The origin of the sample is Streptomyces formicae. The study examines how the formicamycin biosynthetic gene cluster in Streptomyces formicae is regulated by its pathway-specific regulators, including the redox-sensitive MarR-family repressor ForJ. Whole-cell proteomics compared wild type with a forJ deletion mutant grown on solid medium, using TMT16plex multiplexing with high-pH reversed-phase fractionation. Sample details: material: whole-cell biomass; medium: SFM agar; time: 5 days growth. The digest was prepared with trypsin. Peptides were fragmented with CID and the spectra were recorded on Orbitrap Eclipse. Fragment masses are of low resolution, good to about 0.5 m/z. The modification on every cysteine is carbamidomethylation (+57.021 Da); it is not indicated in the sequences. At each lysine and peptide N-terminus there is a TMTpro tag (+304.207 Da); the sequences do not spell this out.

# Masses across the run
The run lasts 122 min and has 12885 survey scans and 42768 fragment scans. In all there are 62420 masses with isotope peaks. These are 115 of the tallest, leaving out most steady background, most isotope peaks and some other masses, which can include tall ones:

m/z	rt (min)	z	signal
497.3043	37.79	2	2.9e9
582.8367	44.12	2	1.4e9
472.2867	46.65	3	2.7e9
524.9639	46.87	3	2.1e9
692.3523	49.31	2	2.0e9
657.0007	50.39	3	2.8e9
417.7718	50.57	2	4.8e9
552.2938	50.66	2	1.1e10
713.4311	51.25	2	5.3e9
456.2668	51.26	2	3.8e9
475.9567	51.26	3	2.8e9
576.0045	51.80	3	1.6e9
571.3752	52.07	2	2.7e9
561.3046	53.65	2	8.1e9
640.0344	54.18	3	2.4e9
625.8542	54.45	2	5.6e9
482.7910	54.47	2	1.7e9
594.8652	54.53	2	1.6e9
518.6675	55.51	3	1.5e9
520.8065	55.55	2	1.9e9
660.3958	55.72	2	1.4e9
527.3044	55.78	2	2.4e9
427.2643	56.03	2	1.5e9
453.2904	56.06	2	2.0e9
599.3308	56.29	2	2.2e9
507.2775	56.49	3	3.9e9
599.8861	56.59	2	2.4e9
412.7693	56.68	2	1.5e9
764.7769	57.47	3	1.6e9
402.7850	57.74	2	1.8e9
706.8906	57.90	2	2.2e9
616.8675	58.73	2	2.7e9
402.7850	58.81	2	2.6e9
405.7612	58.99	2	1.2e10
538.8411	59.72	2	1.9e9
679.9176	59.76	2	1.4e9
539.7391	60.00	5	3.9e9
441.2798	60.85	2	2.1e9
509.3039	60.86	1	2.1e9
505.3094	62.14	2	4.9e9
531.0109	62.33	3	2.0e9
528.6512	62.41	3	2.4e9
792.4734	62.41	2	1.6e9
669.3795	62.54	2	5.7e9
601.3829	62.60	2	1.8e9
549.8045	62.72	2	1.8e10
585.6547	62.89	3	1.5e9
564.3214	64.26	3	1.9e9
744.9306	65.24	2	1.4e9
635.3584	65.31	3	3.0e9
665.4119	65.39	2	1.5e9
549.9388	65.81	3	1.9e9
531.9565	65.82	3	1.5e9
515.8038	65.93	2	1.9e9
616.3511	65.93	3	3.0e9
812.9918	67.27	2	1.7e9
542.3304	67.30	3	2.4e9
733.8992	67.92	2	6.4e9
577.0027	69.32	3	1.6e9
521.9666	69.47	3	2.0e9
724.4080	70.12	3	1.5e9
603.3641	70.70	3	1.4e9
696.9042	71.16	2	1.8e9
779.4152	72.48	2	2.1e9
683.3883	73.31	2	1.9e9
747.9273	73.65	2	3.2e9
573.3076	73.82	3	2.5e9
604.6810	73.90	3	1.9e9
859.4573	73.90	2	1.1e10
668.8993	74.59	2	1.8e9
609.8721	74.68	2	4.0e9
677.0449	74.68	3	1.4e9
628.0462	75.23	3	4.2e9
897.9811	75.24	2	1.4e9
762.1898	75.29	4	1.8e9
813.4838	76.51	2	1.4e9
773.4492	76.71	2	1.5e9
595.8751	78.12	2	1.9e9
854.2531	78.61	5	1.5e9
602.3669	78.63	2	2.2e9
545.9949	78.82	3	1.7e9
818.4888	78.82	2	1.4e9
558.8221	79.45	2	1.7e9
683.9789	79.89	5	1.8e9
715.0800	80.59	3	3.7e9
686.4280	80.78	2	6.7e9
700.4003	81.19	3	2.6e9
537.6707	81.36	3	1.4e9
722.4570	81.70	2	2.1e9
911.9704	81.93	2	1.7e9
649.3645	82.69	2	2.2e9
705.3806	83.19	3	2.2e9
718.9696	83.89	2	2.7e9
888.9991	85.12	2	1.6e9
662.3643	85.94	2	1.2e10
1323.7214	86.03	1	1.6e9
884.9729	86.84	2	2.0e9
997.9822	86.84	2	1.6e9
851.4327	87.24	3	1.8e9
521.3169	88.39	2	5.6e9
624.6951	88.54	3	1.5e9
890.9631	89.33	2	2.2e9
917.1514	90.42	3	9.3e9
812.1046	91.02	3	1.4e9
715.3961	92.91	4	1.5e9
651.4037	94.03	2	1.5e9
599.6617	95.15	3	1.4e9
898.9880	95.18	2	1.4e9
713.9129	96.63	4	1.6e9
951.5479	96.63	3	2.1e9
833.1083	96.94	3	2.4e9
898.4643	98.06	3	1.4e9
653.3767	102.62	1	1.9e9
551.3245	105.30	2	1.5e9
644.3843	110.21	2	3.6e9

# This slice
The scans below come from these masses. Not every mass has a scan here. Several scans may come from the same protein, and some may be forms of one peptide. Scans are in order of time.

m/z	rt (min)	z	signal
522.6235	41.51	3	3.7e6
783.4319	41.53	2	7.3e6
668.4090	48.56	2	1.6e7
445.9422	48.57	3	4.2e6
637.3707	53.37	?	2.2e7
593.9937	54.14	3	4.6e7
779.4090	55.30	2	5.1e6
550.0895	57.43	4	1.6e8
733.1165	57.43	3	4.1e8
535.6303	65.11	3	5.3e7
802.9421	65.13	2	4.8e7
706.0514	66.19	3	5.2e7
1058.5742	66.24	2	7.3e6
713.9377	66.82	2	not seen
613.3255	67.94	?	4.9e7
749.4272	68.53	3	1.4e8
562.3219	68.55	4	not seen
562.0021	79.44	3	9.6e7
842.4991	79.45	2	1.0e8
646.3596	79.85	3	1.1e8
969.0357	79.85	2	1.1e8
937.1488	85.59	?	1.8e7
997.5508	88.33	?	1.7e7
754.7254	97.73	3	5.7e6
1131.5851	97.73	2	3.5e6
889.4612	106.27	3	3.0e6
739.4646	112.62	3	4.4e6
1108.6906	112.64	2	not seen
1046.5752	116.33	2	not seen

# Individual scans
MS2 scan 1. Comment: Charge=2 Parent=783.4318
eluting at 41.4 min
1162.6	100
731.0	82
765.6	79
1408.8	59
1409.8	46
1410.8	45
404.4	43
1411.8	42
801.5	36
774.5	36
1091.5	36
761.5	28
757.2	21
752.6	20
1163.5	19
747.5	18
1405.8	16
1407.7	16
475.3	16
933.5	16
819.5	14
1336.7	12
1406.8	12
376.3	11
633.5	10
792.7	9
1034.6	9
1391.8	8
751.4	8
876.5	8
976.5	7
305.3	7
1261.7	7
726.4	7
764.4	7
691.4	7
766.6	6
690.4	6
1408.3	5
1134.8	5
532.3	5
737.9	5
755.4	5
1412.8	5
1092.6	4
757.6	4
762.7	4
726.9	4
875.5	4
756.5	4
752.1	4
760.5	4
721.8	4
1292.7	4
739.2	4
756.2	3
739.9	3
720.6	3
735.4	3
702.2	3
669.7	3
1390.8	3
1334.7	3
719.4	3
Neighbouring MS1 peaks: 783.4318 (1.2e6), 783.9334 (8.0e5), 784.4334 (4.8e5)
Fragment assignments: 691.4 -> y7, 819.5 -> y9 +GA, 876.5 -> y10 +G, 933.5 -> y11 +G, 1034.6 -> y12 +T, 1091.5 -> y13 +G, 1162.6 -> y14 +A, 404.4 -> b1 +V, 475.3 -> b2 +A, 532.3 -> b3 +G, 633.5 -> b4 +T, 690.4 -> b5 +G, 747.5 -> b6 +G, 875.5 -> b8 +GA, 976.5 -> b9 +T, 1134.8 -> b11 +GT, 1292.7 -> b13 +GT, 1391.8 -> b14 +V, 376.3 -> a1, 719.4 -> a6, 774.5 -> precursor-H2O++, 1092.6 -> y13 iso1, 1163.5 -> y14 iso1
Suggested sequence: VAGTGGGATGTGTVR
Confidence: almost certain, 99%
Other contenders: none

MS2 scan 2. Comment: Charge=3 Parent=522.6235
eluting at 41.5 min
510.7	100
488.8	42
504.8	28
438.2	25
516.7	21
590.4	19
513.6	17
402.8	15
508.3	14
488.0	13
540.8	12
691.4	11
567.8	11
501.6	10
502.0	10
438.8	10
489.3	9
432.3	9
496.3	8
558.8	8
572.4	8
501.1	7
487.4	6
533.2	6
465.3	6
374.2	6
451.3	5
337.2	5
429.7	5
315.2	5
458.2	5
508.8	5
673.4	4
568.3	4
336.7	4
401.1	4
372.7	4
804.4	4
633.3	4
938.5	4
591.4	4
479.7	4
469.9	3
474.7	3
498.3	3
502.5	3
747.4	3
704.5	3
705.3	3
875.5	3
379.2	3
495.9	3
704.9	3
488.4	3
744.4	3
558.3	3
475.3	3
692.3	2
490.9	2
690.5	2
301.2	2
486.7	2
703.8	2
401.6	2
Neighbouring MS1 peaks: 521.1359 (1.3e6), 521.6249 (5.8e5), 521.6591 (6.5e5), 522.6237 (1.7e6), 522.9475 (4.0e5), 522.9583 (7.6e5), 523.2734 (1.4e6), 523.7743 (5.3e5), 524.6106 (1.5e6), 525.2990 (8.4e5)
Same neutral mass as scan 1, at another charge and at about the same time. Shared peaks include that scan's b2, b4, b5, b6, b8 and y7.
Fragment assignments: 432.3 -> y4, 533.2 -> y5 +T, 590.4 -> y6 +G, 691.4 -> y7 +T, 475.3 -> b2 +VA, 633.3 -> b4 +GT, 690.5 -> b5 +G, 747.4 -> b6 +G, 804.4 -> b7 +G, 402.8 -> b7++, 875.5 -> b8 +A, 438.2 -> b8++, 488.8 -> b9++ +T, 567.8 -> b11++ +GT, 572.4 -> y6-H2O, 508.3 -> b10-H2O++, 558.8 -> b11-H2O++, 516.7 -> precursor-H2O+++, 591.4 -> y6 iso1, 692.3 -> y7 iso1
Suggested sequence: VAGTGGGATGTGTVR
Confidence: almost certain, 99%
Other contenders: none

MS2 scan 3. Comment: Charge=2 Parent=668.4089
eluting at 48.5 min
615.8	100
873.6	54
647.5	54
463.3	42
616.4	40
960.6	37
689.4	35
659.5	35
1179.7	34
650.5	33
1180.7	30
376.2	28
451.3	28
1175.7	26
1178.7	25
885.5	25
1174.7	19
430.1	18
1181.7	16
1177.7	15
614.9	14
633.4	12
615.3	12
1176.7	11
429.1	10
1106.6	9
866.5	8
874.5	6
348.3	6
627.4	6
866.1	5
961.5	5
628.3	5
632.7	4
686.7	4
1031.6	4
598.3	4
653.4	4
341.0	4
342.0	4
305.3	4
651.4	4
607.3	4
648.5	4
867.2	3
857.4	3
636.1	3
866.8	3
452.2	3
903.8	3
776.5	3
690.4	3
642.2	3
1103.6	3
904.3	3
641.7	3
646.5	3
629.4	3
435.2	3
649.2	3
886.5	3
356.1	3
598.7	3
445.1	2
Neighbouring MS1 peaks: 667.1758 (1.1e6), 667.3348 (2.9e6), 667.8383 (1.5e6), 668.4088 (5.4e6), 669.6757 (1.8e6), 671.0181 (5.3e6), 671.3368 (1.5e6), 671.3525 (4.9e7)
Fragment assignments: 451.3 -> y1 +K, 647.5 -> y3 +PV, 776.5 -> y4 +E, 873.6 -> y5 +P, 960.6 -> y6 +S, 376.2 -> b1 +A, 463.3 -> b2 +S, 689.4 -> b4 +PE, 885.5 -> b6 +PV, 348.3 -> a1, 435.2 -> a2, 659.5 -> precursor-H2O++, 452.2 -> y1 iso1, 648.5 -> y3 iso1, 690.4 -> b4 iso1, 874.5 -> y5 iso1, 886.5 -> b6 iso1, 961.5 -> y6 iso1
Suggested sequence: ASPEPVK
Confidence: almost certain, 98%
Other contenders: none

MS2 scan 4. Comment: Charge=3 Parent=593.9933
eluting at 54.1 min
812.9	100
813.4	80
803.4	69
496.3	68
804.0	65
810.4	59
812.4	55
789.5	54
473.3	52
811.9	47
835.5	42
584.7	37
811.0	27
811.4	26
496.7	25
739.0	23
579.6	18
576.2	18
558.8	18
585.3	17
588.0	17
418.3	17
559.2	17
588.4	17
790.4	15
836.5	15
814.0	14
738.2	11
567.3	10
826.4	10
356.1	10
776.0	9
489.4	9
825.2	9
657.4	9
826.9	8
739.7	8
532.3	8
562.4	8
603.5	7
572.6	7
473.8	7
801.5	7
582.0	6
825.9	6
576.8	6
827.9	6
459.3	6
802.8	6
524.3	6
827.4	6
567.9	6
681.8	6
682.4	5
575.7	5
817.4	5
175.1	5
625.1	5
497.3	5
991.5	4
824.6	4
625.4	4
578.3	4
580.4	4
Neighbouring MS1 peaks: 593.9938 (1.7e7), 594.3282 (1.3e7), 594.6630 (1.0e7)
Fragment assignments: 175.1 -> y1 +R, 524.3 -> y4 +GYE, 625.4 -> y5 +T, 835.5 -> y7 +PI, 991.5 -> y8 +R, 496.3 -> y8++, 681.8 -> y12++, 489.4 -> b2 +LA, 603.5 -> b3 +N, 789.5 -> b5 +AD, 473.3 -> b6++ +R, 739.0 -> b11++, 803.4 -> b12++ +E, 817.4 -> y7-H2O, 585.3 -> b3-H2O, 418.3 -> b1 or y7++, 657.4 -> b10++ or b4-NH3, 588.0 -> precursor-H2O+++, 790.4 -> b5 iso1, 836.5 -> y7 iso1
Suggested sequence: LANADRPITGYER
Confidence: almost certain, 99%
Other contenders: none

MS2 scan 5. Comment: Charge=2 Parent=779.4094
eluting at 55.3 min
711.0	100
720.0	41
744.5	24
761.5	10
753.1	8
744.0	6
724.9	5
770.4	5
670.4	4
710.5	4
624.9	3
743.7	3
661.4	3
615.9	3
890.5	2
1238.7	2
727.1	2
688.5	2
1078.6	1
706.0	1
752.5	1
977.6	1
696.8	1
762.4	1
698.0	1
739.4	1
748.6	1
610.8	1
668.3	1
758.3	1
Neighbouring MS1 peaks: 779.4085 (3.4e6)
Fragment assignments: 890.5 -> b6, 977.6 -> b7 +S, 1078.6 -> b8 +T, 1238.7 -> b9 +C, 670.4 -> b4-H2O, 761.5 -> a5, 770.4 -> precursor-H2O++
Suggested sequence: VVNATTSTCTVT
Confidence: highly likely, 90%
Other contenders: none

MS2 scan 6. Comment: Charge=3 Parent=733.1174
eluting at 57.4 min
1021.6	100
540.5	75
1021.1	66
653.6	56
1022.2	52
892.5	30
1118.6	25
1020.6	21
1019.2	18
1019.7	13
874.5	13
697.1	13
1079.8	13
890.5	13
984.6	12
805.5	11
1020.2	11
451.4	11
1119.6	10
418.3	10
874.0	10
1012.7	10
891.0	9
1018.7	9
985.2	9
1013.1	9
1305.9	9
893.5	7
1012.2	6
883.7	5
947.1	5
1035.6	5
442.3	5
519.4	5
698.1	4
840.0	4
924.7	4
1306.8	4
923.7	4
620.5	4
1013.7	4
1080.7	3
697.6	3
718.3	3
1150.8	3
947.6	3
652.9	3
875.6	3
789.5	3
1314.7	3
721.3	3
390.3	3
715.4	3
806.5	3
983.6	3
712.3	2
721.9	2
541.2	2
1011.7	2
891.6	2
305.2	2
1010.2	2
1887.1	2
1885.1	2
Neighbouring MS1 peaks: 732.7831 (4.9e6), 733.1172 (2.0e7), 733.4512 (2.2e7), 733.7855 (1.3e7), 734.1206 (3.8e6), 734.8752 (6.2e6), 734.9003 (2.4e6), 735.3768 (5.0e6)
Fragment assignments: 451.4 -> y1 +K, 883.7 -> y2 +K, 442.3 -> y2++, 1079.8 -> y4 +PV, 540.5 -> y4++, 1305.9 -> y6 +PE, 653.6 -> y6++, 697.1 -> y7++ +S, 789.5 -> y9++ +NA, 840.0 -> y10++ +T, 890.5 -> y11++ +T, 418.3 -> b1 +L, 519.4 -> b2 +T, 620.5 -> b3 +T, 805.5 -> b5 +NA, 892.5 -> b6 +S, 1118.6 -> b8 +PE, 1314.7 -> b10 +PV, 874.0 -> b11++ +K, 390.3 -> a1, 806.5 -> b5 iso1, 893.5 -> b6 iso1, 1080.7 -> y4 iso1, 1119.6 -> b8 iso1, 1306.8 -> y6 iso1
Suggested sequence: LTTNASPEPVKK
Confidence: almost certain, 99%
Other contenders: none

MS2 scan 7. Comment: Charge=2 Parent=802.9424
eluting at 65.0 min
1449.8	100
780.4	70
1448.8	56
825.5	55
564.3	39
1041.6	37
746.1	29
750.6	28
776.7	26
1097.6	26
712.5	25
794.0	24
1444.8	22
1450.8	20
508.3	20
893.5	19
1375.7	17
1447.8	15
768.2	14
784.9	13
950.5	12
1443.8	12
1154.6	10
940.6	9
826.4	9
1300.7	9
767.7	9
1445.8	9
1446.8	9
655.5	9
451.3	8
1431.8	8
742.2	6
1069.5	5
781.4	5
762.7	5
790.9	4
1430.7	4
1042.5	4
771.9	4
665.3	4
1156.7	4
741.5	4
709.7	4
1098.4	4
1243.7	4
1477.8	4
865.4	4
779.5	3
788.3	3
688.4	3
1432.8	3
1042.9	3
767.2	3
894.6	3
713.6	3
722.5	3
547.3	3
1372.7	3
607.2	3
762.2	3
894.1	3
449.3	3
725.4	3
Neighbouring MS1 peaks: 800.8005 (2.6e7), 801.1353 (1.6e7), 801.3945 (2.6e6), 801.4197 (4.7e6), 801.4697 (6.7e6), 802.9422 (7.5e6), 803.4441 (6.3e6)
Fragment assignments: 451.3 -> y1 +K, 508.3 -> y2 +G, 655.5 -> y3 +F, 712.5 -> y4 +G, 825.5 -> y5 +L, 940.6 -> y6 +D, 1041.6 -> y7 +T, 1156.7 -> y8 +D, 1243.7 -> y9 +S, 449.3 -> b2 +GS, 564.3 -> b3 +D, 665.3 -> b4 +T, 780.4 -> b5 +D, 893.5 -> b6 +L, 950.5 -> b7 +G, 1097.6 -> b8 +F, 1154.6 -> b9 +G, 547.3 -> b3-NH3, 865.4 -> a6, 1069.5 -> a8, 794.0 -> precursor-H2O++, 713.6 -> y4 iso1, 781.4 -> b5 iso1, 826.4 -> y5 iso1, 1042.5 -> y7 iso1, 1098.4 -> b8 iso1
Suggested sequence: GSDTDLGFGK
Confidence: almost certain, 99%
Other contenders: none

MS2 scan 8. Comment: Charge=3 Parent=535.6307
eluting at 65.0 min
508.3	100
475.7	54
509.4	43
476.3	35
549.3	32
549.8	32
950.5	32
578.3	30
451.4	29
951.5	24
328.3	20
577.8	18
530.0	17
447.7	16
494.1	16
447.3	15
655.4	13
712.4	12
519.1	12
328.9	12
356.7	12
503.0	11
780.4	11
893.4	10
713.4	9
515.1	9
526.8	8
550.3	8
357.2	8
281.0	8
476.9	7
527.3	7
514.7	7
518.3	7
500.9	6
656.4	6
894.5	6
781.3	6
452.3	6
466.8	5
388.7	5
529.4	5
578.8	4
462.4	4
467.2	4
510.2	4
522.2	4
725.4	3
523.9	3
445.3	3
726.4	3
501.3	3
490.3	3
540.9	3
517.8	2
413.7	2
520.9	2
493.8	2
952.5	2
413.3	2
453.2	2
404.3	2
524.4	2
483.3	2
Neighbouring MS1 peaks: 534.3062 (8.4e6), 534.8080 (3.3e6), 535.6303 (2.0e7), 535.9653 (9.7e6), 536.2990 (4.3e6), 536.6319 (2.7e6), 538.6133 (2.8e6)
The same neutral mass as scan 7, at another charge and at about the same time. Shared peaks include that scan's b5, b6, b7, y1, y2, y3 and y4.
Fragment assignments: 451.4 -> y1 +K, 508.3 -> y2 +G, 655.4 -> y3 +F, 328.3 -> y3++, 712.4 -> y4 +G, 356.7 -> y4++, 413.3 -> y5++ +L, 780.4 -> b5, 893.4 -> b6 +L, 447.7 -> b6++, 950.5 -> b7 +G, 475.7 -> b7++, 549.3 -> b8++ +F, 577.8 -> b9++ +G, 490.3 -> y2-H2O, 530.0 -> precursor-H2O+++, 452.3 -> y1 iso1, 509.4 -> y2 iso1, 656.4 -> y3 iso1, 781.3 -> b5 iso1, 894.5 -> b6 iso1, 951.5 -> b7 iso1
Suggested sequence: GSDTDLGFGK
Confidence: almost certain, 99%
Other contenders: none

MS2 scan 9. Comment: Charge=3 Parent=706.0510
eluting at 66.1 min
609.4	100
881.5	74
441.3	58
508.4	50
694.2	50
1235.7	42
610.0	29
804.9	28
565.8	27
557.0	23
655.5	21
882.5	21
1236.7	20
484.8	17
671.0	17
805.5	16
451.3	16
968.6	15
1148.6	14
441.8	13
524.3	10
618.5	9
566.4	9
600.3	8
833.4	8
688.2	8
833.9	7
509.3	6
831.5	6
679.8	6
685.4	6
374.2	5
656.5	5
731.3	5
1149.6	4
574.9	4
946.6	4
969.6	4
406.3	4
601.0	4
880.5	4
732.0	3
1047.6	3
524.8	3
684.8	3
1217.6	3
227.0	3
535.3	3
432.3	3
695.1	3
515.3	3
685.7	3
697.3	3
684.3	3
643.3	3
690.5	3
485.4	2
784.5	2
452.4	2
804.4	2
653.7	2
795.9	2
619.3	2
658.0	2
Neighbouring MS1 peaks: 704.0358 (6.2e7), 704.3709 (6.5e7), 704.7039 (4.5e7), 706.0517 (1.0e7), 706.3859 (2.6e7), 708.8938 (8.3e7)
Fragment assignments: 451.3 -> y1 +K, 508.4 -> y2 +G, 655.5 -> y3 +F, 784.5 -> y4 +E, 881.5 -> y5 +P, 441.3 -> y5++, 968.6 -> y6 +S, 484.8 -> y6++, 535.3 -> y7++ +T, 643.3 -> y9++ +DT, 406.3 -> b1 +T, 831.5 -> b5, 946.6 -> b6 +D, 1047.6 -> b7 +T, 524.3 -> b7++, 1148.6 -> b8 +T, 574.9 -> b8++, 1235.7 -> b9 +S, 618.5 -> b9++, 804.9 -> b12++ +PEF, 600.3 -> b3-NH3, 515.3 -> b7-H2O++, 565.8 -> b8-H2O++, 1217.6 -> b9-H2O, 609.4 -> b9-H2O++, 795.9 -> b12-H2O++, 452.4 -> y1 iso1, 509.3 -> y2 iso1, 656.5 -> y3 iso1, 882.5 -> y5 iso1, 969.6 -> y6 iso1, 1149.6 -> b8 iso1, 1236.7 -> b9 iso1
Suggested sequence: TPNTLDTTSPEFGK
Confidence: almost certain, 99%
Other contenders: none

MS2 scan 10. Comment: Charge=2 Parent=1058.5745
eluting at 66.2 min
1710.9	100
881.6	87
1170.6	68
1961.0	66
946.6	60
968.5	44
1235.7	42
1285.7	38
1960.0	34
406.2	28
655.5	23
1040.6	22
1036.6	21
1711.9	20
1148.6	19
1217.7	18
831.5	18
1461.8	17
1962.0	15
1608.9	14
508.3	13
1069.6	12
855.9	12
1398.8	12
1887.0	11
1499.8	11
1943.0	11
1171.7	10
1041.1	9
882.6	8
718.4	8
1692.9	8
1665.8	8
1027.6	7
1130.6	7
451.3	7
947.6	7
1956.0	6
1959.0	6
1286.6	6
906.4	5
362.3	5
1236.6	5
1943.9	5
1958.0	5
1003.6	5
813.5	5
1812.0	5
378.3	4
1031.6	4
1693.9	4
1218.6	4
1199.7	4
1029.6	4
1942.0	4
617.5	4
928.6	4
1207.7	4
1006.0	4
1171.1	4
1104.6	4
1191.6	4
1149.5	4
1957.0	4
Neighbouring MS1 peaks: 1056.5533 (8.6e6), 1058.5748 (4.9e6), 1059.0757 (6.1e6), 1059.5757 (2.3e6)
Same neutral mass as scan 9, in a different charge state and at about the same time. The peaks in common include scan 9's b6, b8, b9, y1, y2, y3, y5 and y6.
Fragment assignments: 451.3 -> y1 +K, 508.3 -> y2 +G, 655.5 -> y3 +F, 881.6 -> y5 +PE, 968.5 -> y6 +S, 1069.6 -> y7 +T, 1170.6 -> y8 +T, 1285.7 -> y9 +D, 1398.8 -> y10 +L, 1499.8 -> y11 +T, 1710.9 -> y13 +PN, 855.9 -> y13++, 406.2 -> b1 +T, 617.5 -> b3 +PN, 718.4 -> b4 +T, 831.5 -> b5 +L, 946.6 -> b6 +D, 1148.6 -> b8 +TT, 1235.7 -> b9 +S, 1461.8 -> b11 +PE, 1608.9 -> b12 +F, 1665.8 -> b13 +G, 1692.9 -> y13-H2O, 813.5 -> b5-H2O, 928.6 -> b6-H2O, 1029.6 -> b7-H2O, 1130.6 -> b8-H2O, 1217.7 -> b9-H2O, 378.3 -> a1, 1207.7 -> a9, 882.6 -> y5 iso1, 947.6 -> b6 iso1, 1149.5 -> b8 iso1, 1236.6 -> b9 iso1, 1286.6 -> y9 iso1, 1711.9 -> y13 iso1
Suggested sequence: TPNTLDTTSPEFGK
Confidence: almost certain, 99%
Other contenders: none

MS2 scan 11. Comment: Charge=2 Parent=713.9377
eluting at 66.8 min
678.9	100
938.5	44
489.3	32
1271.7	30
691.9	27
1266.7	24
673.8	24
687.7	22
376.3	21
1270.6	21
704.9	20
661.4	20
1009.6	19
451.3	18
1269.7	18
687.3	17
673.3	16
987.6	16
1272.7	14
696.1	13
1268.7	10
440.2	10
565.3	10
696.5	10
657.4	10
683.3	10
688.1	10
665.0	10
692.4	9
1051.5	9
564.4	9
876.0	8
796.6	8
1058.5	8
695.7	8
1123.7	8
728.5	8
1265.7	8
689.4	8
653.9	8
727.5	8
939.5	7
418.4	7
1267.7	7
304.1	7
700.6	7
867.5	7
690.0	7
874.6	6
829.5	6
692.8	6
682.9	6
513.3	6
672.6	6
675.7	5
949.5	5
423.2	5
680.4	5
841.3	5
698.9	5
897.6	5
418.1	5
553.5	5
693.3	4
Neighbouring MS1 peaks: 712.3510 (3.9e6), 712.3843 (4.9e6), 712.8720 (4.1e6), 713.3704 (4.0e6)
Fragment assignments: 440.2 -> y4, 796.6 -> y8, 867.5 -> y9 +A, 938.5 -> y10 +A, 1009.6 -> y11 +A, 418.4 -> b1 +L, 489.3 -> b2 +A, 874.6 -> b7, 987.6 -> b8 +L, 423.2 -> y4-NH3, 704.9 -> precursor-H2O++, 939.5 -> y10 iso1
Suggested sequence: LAAAATALPPAR
Confidence: almost certain, 98%
Other contenders: none

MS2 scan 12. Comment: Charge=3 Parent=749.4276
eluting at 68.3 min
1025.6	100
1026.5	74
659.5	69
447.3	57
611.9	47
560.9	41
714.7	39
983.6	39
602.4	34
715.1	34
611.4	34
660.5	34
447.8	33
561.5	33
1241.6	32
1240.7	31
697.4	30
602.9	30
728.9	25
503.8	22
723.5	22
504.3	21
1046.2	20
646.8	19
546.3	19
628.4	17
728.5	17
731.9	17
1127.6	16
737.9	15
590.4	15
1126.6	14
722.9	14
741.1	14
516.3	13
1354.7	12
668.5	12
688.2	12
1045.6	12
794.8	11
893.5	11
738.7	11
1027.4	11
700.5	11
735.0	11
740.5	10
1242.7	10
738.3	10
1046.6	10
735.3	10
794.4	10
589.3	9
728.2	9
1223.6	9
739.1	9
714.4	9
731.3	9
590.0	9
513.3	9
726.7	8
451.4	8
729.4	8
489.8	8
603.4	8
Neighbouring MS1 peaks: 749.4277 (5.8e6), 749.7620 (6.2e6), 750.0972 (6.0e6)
Fragment assignments: 1025.6 -> y10, 513.3 -> y10++, 1126.6 -> y11 +T, 1240.7 -> y12 +N, 794.8 -> y15++ +PHI, 546.3 -> b3 +AVA, 659.5 -> b4 +L, 893.5 -> b6 +PH, 503.8 -> b7++ +I, 560.9 -> b8++ +N, 611.4 -> b9++ +T, 602.4 -> b9-H2O++, 728.5 -> a5, 447.3 -> a2 or b6++, 668.5 -> y13-H2O++ or y6-H2O, 660.5 -> b4 iso1, 1026.5 -> y10 iso1
Suggested sequence: AVALPHINTPGGQLAQQAR
Confidence: highly likely, 90%
Other contenders: none

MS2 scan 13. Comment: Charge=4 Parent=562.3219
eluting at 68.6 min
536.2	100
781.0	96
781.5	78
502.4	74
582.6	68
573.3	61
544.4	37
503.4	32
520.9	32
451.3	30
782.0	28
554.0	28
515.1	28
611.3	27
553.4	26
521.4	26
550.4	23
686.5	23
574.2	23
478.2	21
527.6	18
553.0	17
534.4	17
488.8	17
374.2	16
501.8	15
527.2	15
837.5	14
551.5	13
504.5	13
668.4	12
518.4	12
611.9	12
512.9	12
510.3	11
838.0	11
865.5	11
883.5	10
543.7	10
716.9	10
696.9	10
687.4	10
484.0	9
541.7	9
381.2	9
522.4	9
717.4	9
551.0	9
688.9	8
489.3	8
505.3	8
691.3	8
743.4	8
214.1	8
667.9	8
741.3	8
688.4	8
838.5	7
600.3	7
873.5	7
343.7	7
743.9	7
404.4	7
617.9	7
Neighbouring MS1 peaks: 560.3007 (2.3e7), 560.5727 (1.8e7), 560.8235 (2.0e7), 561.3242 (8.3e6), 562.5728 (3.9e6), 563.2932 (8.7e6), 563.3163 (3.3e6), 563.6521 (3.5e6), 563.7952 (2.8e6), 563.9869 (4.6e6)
Fragment assignments: 374.2 -> y3 +QAR, 502.4 -> y4 +Q, 573.3 -> y5 +A, 686.5 -> y6 +L, 343.7 -> y6++, 716.9 -> b12++, 781.0 -> b13++ +Q, 837.5 -> b14++ +L, 518.4 -> a3, 611.9 -> b9++ or y12-H2O++, 668.4 -> y6-H2O or y13-H2O++, 503.4 -> y4 iso1, 574.2 -> y5 iso1, 687.4 -> y6 iso1
Suggested sequence: AVALPHINTPGGQLAQQAR
Confidence: highly likely, 90%
Other contenders: none

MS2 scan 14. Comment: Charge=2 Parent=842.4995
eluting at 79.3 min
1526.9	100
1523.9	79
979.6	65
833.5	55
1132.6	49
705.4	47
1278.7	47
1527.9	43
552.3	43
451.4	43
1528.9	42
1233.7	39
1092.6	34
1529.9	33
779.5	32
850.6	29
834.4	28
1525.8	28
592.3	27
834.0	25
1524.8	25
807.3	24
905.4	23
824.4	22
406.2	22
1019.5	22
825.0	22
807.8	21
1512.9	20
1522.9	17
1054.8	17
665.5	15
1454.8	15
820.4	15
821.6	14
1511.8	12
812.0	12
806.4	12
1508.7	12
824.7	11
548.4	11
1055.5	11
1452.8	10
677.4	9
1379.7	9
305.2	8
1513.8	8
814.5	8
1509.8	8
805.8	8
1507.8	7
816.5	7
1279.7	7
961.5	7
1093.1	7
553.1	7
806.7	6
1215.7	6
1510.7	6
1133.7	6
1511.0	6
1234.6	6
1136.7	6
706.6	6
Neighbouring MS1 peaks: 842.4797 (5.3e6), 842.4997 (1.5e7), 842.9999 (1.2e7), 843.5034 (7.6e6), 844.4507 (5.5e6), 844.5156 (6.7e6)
Fragment assignments: 451.4 -> y1 +K, 552.3 -> y2 +T, 665.5 -> y3 +L, 779.5 -> y4 +N, 850.6 -> y5 +A, 979.6 -> y6 +E, 1092.6 -> y7 +I, 1278.7 -> y8 +W, 406.2 -> b1 +T, 592.3 -> b2 +W, 705.4 -> b3 +I, 905.4 -> b5 +EA, 1019.5 -> b6 +N, 1132.6 -> b7 +L, 1233.7 -> b8 +T, 961.5 -> y6-H2O, 816.5 -> b4-H2O, 1215.7 -> b8-H2O, 677.4 -> a3, 833.5 -> precursor-H2O++, 706.6 -> b3 iso1, 1133.7 -> b7 iso1, 1234.6 -> b8 iso1, 1279.7 -> y8 iso1
Suggested sequence: TWIEANLTK
Confidence: almost certain, 99%
Other contenders: none

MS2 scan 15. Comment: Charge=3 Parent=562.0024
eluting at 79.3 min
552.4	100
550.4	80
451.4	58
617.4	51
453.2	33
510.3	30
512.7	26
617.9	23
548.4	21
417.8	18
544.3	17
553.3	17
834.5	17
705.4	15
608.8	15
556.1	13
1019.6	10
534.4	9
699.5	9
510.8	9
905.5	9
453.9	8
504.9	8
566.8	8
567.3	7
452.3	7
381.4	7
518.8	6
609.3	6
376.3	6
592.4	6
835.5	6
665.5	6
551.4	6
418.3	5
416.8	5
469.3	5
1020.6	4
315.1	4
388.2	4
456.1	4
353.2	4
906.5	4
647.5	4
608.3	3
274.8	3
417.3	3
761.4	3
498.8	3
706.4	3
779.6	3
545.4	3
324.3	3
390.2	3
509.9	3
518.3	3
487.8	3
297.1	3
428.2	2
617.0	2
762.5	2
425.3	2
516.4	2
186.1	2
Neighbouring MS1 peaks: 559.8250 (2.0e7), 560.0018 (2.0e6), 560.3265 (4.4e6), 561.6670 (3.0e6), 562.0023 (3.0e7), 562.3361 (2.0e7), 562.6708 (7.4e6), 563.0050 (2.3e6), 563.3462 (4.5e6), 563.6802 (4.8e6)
Same neutral mass as scan 14, at another charge and at about the same time. Shared peaks include that scan's b2, b3, b5, b6, y1, y2, y3 and y4.
Fragment assignments: 451.4 -> y1 +K, 552.4 -> y2 +T, 665.5 -> y3 +L, 779.6 -> y4 +N, 390.2 -> y4++, 592.4 -> b2 +TW, 705.4 -> b3 +I, 834.5 -> b4 +E, 417.8 -> b4++, 905.5 -> b5 +A, 453.2 -> b5++, 1019.6 -> b6 +N, 510.3 -> b6++, 566.8 -> b7++ +L, 617.4 -> b8++ +T, 534.4 -> y2-H2O, 647.5 -> y3-H2O, 608.8 -> b8-H2O++ or b8-NH3++, 556.1 -> precursor-H2O+++, 452.3 -> y1 iso1, 553.3 -> y2 iso1, 706.4 -> b3 iso1, 835.5 -> b4 iso1, 906.5 -> b5 iso1, 1020.6 -> b6 iso1
Suggested sequence: TWIEANLTK
Confidence: almost certain, 99%
Other contenders: none

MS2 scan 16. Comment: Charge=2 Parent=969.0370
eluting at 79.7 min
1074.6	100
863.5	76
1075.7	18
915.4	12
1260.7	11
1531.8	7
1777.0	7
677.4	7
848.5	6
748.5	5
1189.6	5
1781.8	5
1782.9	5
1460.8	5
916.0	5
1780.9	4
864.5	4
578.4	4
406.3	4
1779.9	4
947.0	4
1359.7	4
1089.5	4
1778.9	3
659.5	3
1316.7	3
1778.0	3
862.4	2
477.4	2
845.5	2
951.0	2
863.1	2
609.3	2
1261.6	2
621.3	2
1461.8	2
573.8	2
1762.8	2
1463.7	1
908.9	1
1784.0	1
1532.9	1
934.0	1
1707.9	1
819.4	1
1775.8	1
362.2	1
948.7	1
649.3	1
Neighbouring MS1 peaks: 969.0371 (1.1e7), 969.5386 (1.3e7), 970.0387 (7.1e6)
Fragment assignments: 621.3 -> y5, 848.5 -> y8 +GAV, 1074.6 -> y10 +PE, 1260.7 -> y12 +AD, 1359.7 -> y13 +V, 1460.8 -> y14 +T, 1531.8 -> y15 +A, 406.3 -> b1 +T, 477.4 -> b2 +A, 578.4 -> b3 +T, 677.4 -> b4 +V, 748.5 -> b5 +A, 863.5 -> b6 +D, 1089.5 -> b8 +PE, 1316.7 -> b11 +GAV, 1463.7 -> b12 +F, 659.5 -> b4-H2O, 845.5 -> b6-H2O, 864.5 -> b6 iso1, 1075.7 -> y10 iso1, 1261.6 -> y12 iso1, 1461.8 -> y14 iso1, 1532.9 -> y15 iso1
Suggested sequence: TATVADPEGAVFTVVR
Confidence: almost certain, 99%
Other contenders: none

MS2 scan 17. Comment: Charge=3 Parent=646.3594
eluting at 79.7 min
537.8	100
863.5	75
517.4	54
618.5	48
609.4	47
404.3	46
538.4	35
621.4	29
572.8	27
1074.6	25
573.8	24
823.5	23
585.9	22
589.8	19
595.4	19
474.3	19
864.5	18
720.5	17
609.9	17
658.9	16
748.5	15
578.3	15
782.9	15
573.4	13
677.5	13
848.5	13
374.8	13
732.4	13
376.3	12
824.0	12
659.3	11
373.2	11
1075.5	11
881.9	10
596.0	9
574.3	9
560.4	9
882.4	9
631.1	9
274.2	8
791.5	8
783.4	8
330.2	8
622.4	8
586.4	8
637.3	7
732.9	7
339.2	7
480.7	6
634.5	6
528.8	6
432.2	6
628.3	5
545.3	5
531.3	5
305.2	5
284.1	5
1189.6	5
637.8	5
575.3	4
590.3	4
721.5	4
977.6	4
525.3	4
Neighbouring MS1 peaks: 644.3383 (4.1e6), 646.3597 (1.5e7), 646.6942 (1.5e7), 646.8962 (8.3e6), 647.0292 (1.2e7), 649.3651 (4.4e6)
Same neutral mass as scan 16, at another charge and at about the same time. The peaks in common include that scan's b3, b4, b5, b6, y5, y8 and y10.
Fragment assignments: 274.2 -> y2 +VR, 373.2 -> y3 +V, 474.3 -> y4 +T, 621.4 -> y5 +F, 720.5 -> y6 +V, 791.5 -> y7 +A, 848.5 -> y8 +G, 977.6 -> y9 +E, 1074.6 -> y10 +P, 537.8 -> y10++, 1189.6 -> y11 +D, 595.4 -> y11++, 631.1 -> y12++ +A, 578.3 -> b3 +TAT, 677.5 -> b4 +V, 339.2 -> b4++, 748.5 -> b5 +A, 863.5 -> b6 +D, 432.2 -> b6++, 545.3 -> b8++ +PE, 609.4 -> b10++ +GA, 658.9 -> b11++ +V, 732.4 -> b12++ +F, 782.9 -> b13++ +T, 881.9 -> b15++ +VV, 528.8 -> y10-H2O++, 586.4 -> y11-H2O++, 560.4 -> b3-H2O, 823.5 -> b14-H2O++, 622.4 -> y5 iso1, 721.5 -> y6 iso1, 864.5 -> b6 iso1, 1075.5 -> y10 iso1
Suggested sequence: TATVADPEGAVFTVVR
Confidence: almost certain, 99%
Other contenders: none

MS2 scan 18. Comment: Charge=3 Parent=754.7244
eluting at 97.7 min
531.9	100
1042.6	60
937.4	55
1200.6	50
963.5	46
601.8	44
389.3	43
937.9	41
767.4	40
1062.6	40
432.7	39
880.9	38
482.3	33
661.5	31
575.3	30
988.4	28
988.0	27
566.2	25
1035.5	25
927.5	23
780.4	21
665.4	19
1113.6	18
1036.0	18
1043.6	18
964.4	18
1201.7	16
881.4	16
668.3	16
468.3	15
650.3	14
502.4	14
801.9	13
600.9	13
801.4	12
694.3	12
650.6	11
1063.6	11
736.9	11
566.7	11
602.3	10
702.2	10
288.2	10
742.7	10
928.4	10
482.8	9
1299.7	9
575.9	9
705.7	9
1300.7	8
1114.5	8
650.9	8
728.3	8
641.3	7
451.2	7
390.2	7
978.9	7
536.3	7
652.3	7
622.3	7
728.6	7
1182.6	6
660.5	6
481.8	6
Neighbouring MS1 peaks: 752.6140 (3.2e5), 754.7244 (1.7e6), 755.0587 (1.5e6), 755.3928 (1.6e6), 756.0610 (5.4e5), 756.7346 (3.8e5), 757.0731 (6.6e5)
Fragment assignments: 288.2 -> y2 +LR, 389.3 -> y3 +T, 502.4 -> y4 +L, 665.4 -> y5 +Y, 780.4 -> y6 +D, 927.5 -> y7 +F, 1042.6 -> y8 +D, 1113.6 -> y9 +A, 1200.6 -> y10 +S, 600.9 -> y10++, 1299.7 -> y11 +V, 650.3 -> y11++, 652.3 -> b3 +FAE, 767.4 -> b4 +D, 432.7 -> b5++ +P, 963.5 -> b6 +V, 482.3 -> b6++, 1062.6 -> b7 +V, 531.9 -> b7++, 575.3 -> b8++ +S, 668.3 -> b10++ +AD, 880.9 -> b13++ +FDY, 937.4 -> b14++ +L, 988.4 -> b15++ +T, 1182.6 -> y10-H2O, 641.3 -> y11-H2O++, 601.8 -> b9-H2O++, 978.9 -> b15-H2O++, 390.2 -> y3 iso1, 928.4 -> y7 iso1, 964.4 -> b6 iso1, 1043.6 -> y8 iso1, 1063.6 -> b7 iso1, 1114.5 -> y9 iso1, 1201.7 -> y10 iso1, 1300.7 -> y11 iso1
Suggested sequence: FAEDPVVSADFDYLTLR
Confidence: almost certain, 99%
Other contenders: none

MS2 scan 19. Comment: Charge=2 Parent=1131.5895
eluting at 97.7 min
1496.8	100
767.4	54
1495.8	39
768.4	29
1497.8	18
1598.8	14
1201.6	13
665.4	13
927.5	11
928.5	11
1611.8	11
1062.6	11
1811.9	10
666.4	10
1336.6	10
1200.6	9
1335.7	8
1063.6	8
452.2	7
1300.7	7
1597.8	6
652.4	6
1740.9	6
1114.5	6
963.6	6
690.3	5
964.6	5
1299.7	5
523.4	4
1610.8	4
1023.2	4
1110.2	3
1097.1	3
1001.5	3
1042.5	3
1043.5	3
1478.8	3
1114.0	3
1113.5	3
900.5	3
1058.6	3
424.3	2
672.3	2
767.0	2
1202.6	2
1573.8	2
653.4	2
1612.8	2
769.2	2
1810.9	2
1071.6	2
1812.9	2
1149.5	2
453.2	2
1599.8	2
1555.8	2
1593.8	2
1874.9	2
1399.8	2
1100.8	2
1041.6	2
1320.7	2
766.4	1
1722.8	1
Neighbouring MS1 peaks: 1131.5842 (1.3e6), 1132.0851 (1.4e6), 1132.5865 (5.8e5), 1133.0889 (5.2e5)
Same neutral mass as scan 18, at another charge and at about the same time. The peaks in common include that scan's b6, b7, y5, y7, y8, y9, y10 and y11.
Fragment assignments: 665.4 -> y5, 927.5 -> y7 +FD, 1042.5 -> y8 +D, 1113.5 -> y9 +A, 1200.6 -> y10 +S, 1299.7 -> y11 +V, 1495.8 -> y13 +PV, 1610.8 -> y14 +D, 1810.9 -> y16 +AE, 452.2 -> b1 +F, 523.4 -> b2 +A, 652.4 -> b3 +E, 767.4 -> b4 +D, 963.6 -> b6 +PV, 1062.6 -> b7 +V, 1149.5 -> b8 +S, 1335.7 -> b10 +AD, 1597.8 -> b12 +FD, 1478.8 -> y13-NH3, 1593.8 -> y14-NH3, 1722.8 -> y15-NH3, 424.3 -> a1, 453.2 -> b1 iso1, 653.4 -> b3 iso1, 768.4 -> b4 iso1, 1063.6 -> b7 iso1
Suggested sequence: FAEDPVVSADFDYLTLR
Confidence: almost certain, 99%
Other contenders: none

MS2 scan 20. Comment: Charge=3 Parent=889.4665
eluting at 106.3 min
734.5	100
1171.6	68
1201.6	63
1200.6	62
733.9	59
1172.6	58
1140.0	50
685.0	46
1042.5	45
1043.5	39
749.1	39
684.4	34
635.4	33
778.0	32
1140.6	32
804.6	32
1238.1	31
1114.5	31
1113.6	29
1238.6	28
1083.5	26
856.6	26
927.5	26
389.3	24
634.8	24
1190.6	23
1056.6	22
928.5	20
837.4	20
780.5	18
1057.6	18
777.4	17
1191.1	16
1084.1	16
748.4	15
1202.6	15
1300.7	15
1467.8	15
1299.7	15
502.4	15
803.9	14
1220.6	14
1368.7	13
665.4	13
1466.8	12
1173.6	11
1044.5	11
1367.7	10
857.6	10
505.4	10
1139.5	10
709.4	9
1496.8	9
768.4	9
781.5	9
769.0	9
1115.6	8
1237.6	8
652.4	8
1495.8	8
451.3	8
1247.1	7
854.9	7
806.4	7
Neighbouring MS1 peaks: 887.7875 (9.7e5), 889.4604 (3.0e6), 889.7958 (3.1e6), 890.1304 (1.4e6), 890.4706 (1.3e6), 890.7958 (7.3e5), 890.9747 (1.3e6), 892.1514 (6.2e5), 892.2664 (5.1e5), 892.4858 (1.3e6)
Against scan 19, the neutral mass is about 404.21 Da heavier. Shared peaks include scan 19's y5, y8, y9, y10, y11 and y13. Moved by the same mass: scan 19's b1 to 856.6 (b5 here), b3 to 1056.6 (b7 here), b4 to 1171.6 (b8 here), b6 to 1367.7 (b10 here), b7 to 1466.8 (b11 here).
Fragment assignments: 389.3 -> y3 +TLR, 502.4 -> y4 +L, 665.4 -> y5 +Y, 780.5 -> y6 +D, 1042.5 -> y8 +DF, 1113.6 -> y9 +A, 1200.6 -> y10 +S, 1299.7 -> y11 +V, 1495.8 -> y13 +PV, 748.4 -> y13++, 505.4 -> b2 +TV, 652.4 -> b3 +F, 709.4 -> b4 +G, 856.6 -> b5 +F, 1056.6 -> b7 +AE, 1171.6 -> b8 +D, 1367.7 -> b10 +PV, 684.4 -> b10++, 1466.8 -> b11 +V, 733.9 -> b11++, 777.4 -> b12++ +S, 1083.5 -> b17++, 1140.0 -> b18++ +L, 1247.1 -> b20++ +TL, 768.4 -> b12-H2O++, 803.9 -> b13-H2O++, 1237.6 -> b20-H2O++, 927.5 -> y7 or b6, 781.5 -> y6 iso1, 857.6 -> b5 iso1, 1057.6 -> b7 iso1, 1172.6 -> b8 iso1, 1300.7 -> y11 iso1
Suggested sequence: TVFGFAEDPVVSADFDYLTLR
Confidence: highly likely, 90%
Other contenders: none

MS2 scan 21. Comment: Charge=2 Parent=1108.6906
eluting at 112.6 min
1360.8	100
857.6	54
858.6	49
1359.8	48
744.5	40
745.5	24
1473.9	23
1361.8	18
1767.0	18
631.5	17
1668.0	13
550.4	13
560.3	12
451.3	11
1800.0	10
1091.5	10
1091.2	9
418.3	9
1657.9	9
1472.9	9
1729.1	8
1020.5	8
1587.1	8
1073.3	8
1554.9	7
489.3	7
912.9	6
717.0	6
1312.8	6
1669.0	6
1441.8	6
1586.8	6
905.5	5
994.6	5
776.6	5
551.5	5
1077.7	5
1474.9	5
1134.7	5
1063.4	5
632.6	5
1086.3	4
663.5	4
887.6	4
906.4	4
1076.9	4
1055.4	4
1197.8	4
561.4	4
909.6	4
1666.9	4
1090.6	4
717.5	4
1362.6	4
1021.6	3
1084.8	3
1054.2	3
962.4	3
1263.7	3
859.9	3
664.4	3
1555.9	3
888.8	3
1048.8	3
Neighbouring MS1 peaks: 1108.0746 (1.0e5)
Fragment assignments: 451.3 -> y1 +K, 550.4 -> y2 +V, 663.5 -> y3 +I, 776.6 -> y4 +L, 905.5 -> y5 +E, 1020.5 -> y6 +D, 1359.8 -> y9 +PEI, 1472.9 -> y10 +L, 418.3 -> b1 +L, 489.3 -> b2 +A, 560.3 -> b3 +A, 631.5 -> b4 +A, 744.5 -> b5 +L, 857.6 -> b6 +L, 1666.9 -> b13, 887.6 -> y5-H2O, 551.5 -> y2 iso1, 561.4 -> b3 iso1, 632.6 -> b4 iso1, 745.5 -> b5 iso1, 1021.6 -> y6 iso1
Suggested sequence: LAAALLPEIDELIVK
Confidence: almost certain, 99%
Other contenders: none

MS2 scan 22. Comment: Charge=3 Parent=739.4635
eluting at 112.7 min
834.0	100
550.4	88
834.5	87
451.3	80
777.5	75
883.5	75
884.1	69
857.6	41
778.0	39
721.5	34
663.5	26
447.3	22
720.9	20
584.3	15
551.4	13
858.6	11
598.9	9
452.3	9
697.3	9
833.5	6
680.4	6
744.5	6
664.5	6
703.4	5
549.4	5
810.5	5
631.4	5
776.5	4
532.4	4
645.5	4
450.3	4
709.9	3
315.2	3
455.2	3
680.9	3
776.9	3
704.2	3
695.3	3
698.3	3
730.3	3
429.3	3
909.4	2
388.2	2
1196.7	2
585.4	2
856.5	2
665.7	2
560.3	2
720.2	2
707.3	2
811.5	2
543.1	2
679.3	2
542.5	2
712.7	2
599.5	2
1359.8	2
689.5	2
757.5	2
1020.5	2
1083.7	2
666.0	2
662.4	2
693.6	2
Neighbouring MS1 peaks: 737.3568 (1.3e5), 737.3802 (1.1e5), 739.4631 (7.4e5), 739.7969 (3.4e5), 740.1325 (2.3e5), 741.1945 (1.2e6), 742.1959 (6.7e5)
Same neutral mass as scan 21, at another charge and at about the same time. Shared peaks include scan 21's b4, b5, b6, y1, y2, y3, y4 and y9.
Fragment assignments: 451.3 -> y1 +K, 550.4 -> y2 +V, 663.5 -> y3 +I, 776.5 -> y4 +L, 1359.8 -> y9, 680.4 -> y9++, 560.3 -> b3 +LAA, 631.4 -> b4 +A, 744.5 -> b5 +L, 857.6 -> b6 +L, 1083.7 -> b8 +PE, 1196.7 -> b9 +I, 598.9 -> b9++, 720.9 -> b11++ +DE, 777.5 -> b12++ +L, 834.0 -> b13++ +I, 883.5 -> b14++ +V, 645.5 -> y3-H2O, 452.3 -> y1 iso1, 551.4 -> y2 iso1, 664.5 -> y3 iso1, 858.6 -> b6 iso1
Suggested sequence: LAAALLPEIDELIVK
Confidence: almost certain, 99%
Other contenders: none

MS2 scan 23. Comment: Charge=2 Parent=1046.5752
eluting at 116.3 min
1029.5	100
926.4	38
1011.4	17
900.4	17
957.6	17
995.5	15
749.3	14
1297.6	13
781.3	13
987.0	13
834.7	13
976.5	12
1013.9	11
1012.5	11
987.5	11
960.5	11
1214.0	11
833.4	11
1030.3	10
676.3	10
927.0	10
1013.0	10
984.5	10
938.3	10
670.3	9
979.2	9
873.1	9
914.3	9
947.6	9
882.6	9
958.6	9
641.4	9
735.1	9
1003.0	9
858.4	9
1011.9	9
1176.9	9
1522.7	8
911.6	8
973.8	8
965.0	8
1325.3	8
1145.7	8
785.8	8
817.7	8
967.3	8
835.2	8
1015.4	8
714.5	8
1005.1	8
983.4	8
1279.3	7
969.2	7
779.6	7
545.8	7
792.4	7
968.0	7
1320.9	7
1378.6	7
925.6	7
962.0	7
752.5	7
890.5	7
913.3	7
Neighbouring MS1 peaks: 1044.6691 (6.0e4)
Fragment assignments: nothing assigned
Suggested sequence: unassigned

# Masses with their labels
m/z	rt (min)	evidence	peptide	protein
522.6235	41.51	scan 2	VAGTGGGATGTGTVR	Acylhydrolase (A0A291QJN2)
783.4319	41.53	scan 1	VAGTGGGATGTGTVR	Acylhydrolase (A0A291QJN2)
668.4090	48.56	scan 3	ASPEPVK	Calcium-binding protein (A0A291QAC4)
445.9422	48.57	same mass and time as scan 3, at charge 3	ASPEPVK	Calcium-binding protein (A0A291QAC4)
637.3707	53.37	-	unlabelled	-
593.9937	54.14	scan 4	LANADRPITGYER	Penicillin amidase (A0A291QME1)
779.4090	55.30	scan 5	VVNATTSTCTVT	Calcium-binding protein (A0A291QAC4)
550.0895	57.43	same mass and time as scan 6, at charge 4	LTTNASPEPVKK	Calcium-binding protein (A0A291QAC4)
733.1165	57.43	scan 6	LTTNASPEPVKK	Calcium-binding protein (A0A291QAC4)
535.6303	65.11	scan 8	GSDTDLGFGK	Penicillin amidase (A0A291QME1)
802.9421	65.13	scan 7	GSDTDLGFGK	Penicillin amidase (A0A291QME1)
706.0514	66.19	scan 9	TPNTLDTTSPEFGK	Penicillin amidase (A0A291QME1)
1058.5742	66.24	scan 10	TPNTLDTTSPEFGK	Penicillin amidase (A0A291QME1)
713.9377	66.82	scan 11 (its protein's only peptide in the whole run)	LAAAATALPPAR	Alpha,alpha-trehalose-phosphate synthase [UDP-forming] (A0A291QB44) (rests on one peptide)
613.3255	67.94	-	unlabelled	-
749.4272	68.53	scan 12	AVALPHINTPGGQLAQQAR	Acylhydrolase (A0A291QJN2)
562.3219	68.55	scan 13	AVALPHINTPGGQLAQQAR	Acylhydrolase (A0A291QJN2)
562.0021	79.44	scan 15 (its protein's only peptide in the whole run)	TWIEANLTK	secY (rests on one peptide)
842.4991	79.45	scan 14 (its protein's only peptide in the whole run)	TWIEANLTK	secY (rests on one peptide)
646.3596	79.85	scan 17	TATVADPEGAVFTVVR	SgaA-like protein (A0A291QGR2)
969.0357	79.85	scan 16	TATVADPEGAVFTVVR	SgaA-like protein (A0A291QGR2)
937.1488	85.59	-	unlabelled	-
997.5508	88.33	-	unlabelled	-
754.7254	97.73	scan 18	FAEDPVVSADFDYLTLR	SgaA-like protein (A0A291QGR2)
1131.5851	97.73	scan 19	FAEDPVVSADFDYLTLR	SgaA-like protein (A0A291QGR2)
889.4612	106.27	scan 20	TVFGFAEDPVVSADFDYLTLR	SgaA-like protein (A0A291QGR2)
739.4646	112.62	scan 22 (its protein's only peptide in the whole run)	LAAALLPEIDELIVK	Dihydrofolate reductase (A0A291Q527) (rests on one peptide)
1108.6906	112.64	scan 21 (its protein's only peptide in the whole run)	LAAALLPEIDELIVK	Dihydrofolate reductase (A0A291Q527) (rests on one peptide)
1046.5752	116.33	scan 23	unlabelled	-

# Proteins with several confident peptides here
- Scans 1, 2, 12 and 13: 2 peptides of Acylhydrolase (KY5_6656c, A0A291QJN2). These scans cover residues 120-134 and 159-177 of its 590 residues.
- Scans 3, 5 and 6: 3 peptides of Calcium-binding protein (KY5_3621c, A0A291QAC4). These scans cover residues 116-127 and 176-187 of its 276 residues.
- Scans 4, 7, 8, 9 and 10: 3 peptides of Penicillin amidase (KY5_7669c, A0A291QME1). These scans cover residues 392-401, 512-524 and 652-665 of its 800 residues.
- Scans 16, 17, 18, 19 and 20: 3 peptides of SgaA-like protein (KY5_5982c, A0A291QGR2). These scans cover residues 184-204 and 263-278 of its 283 residues.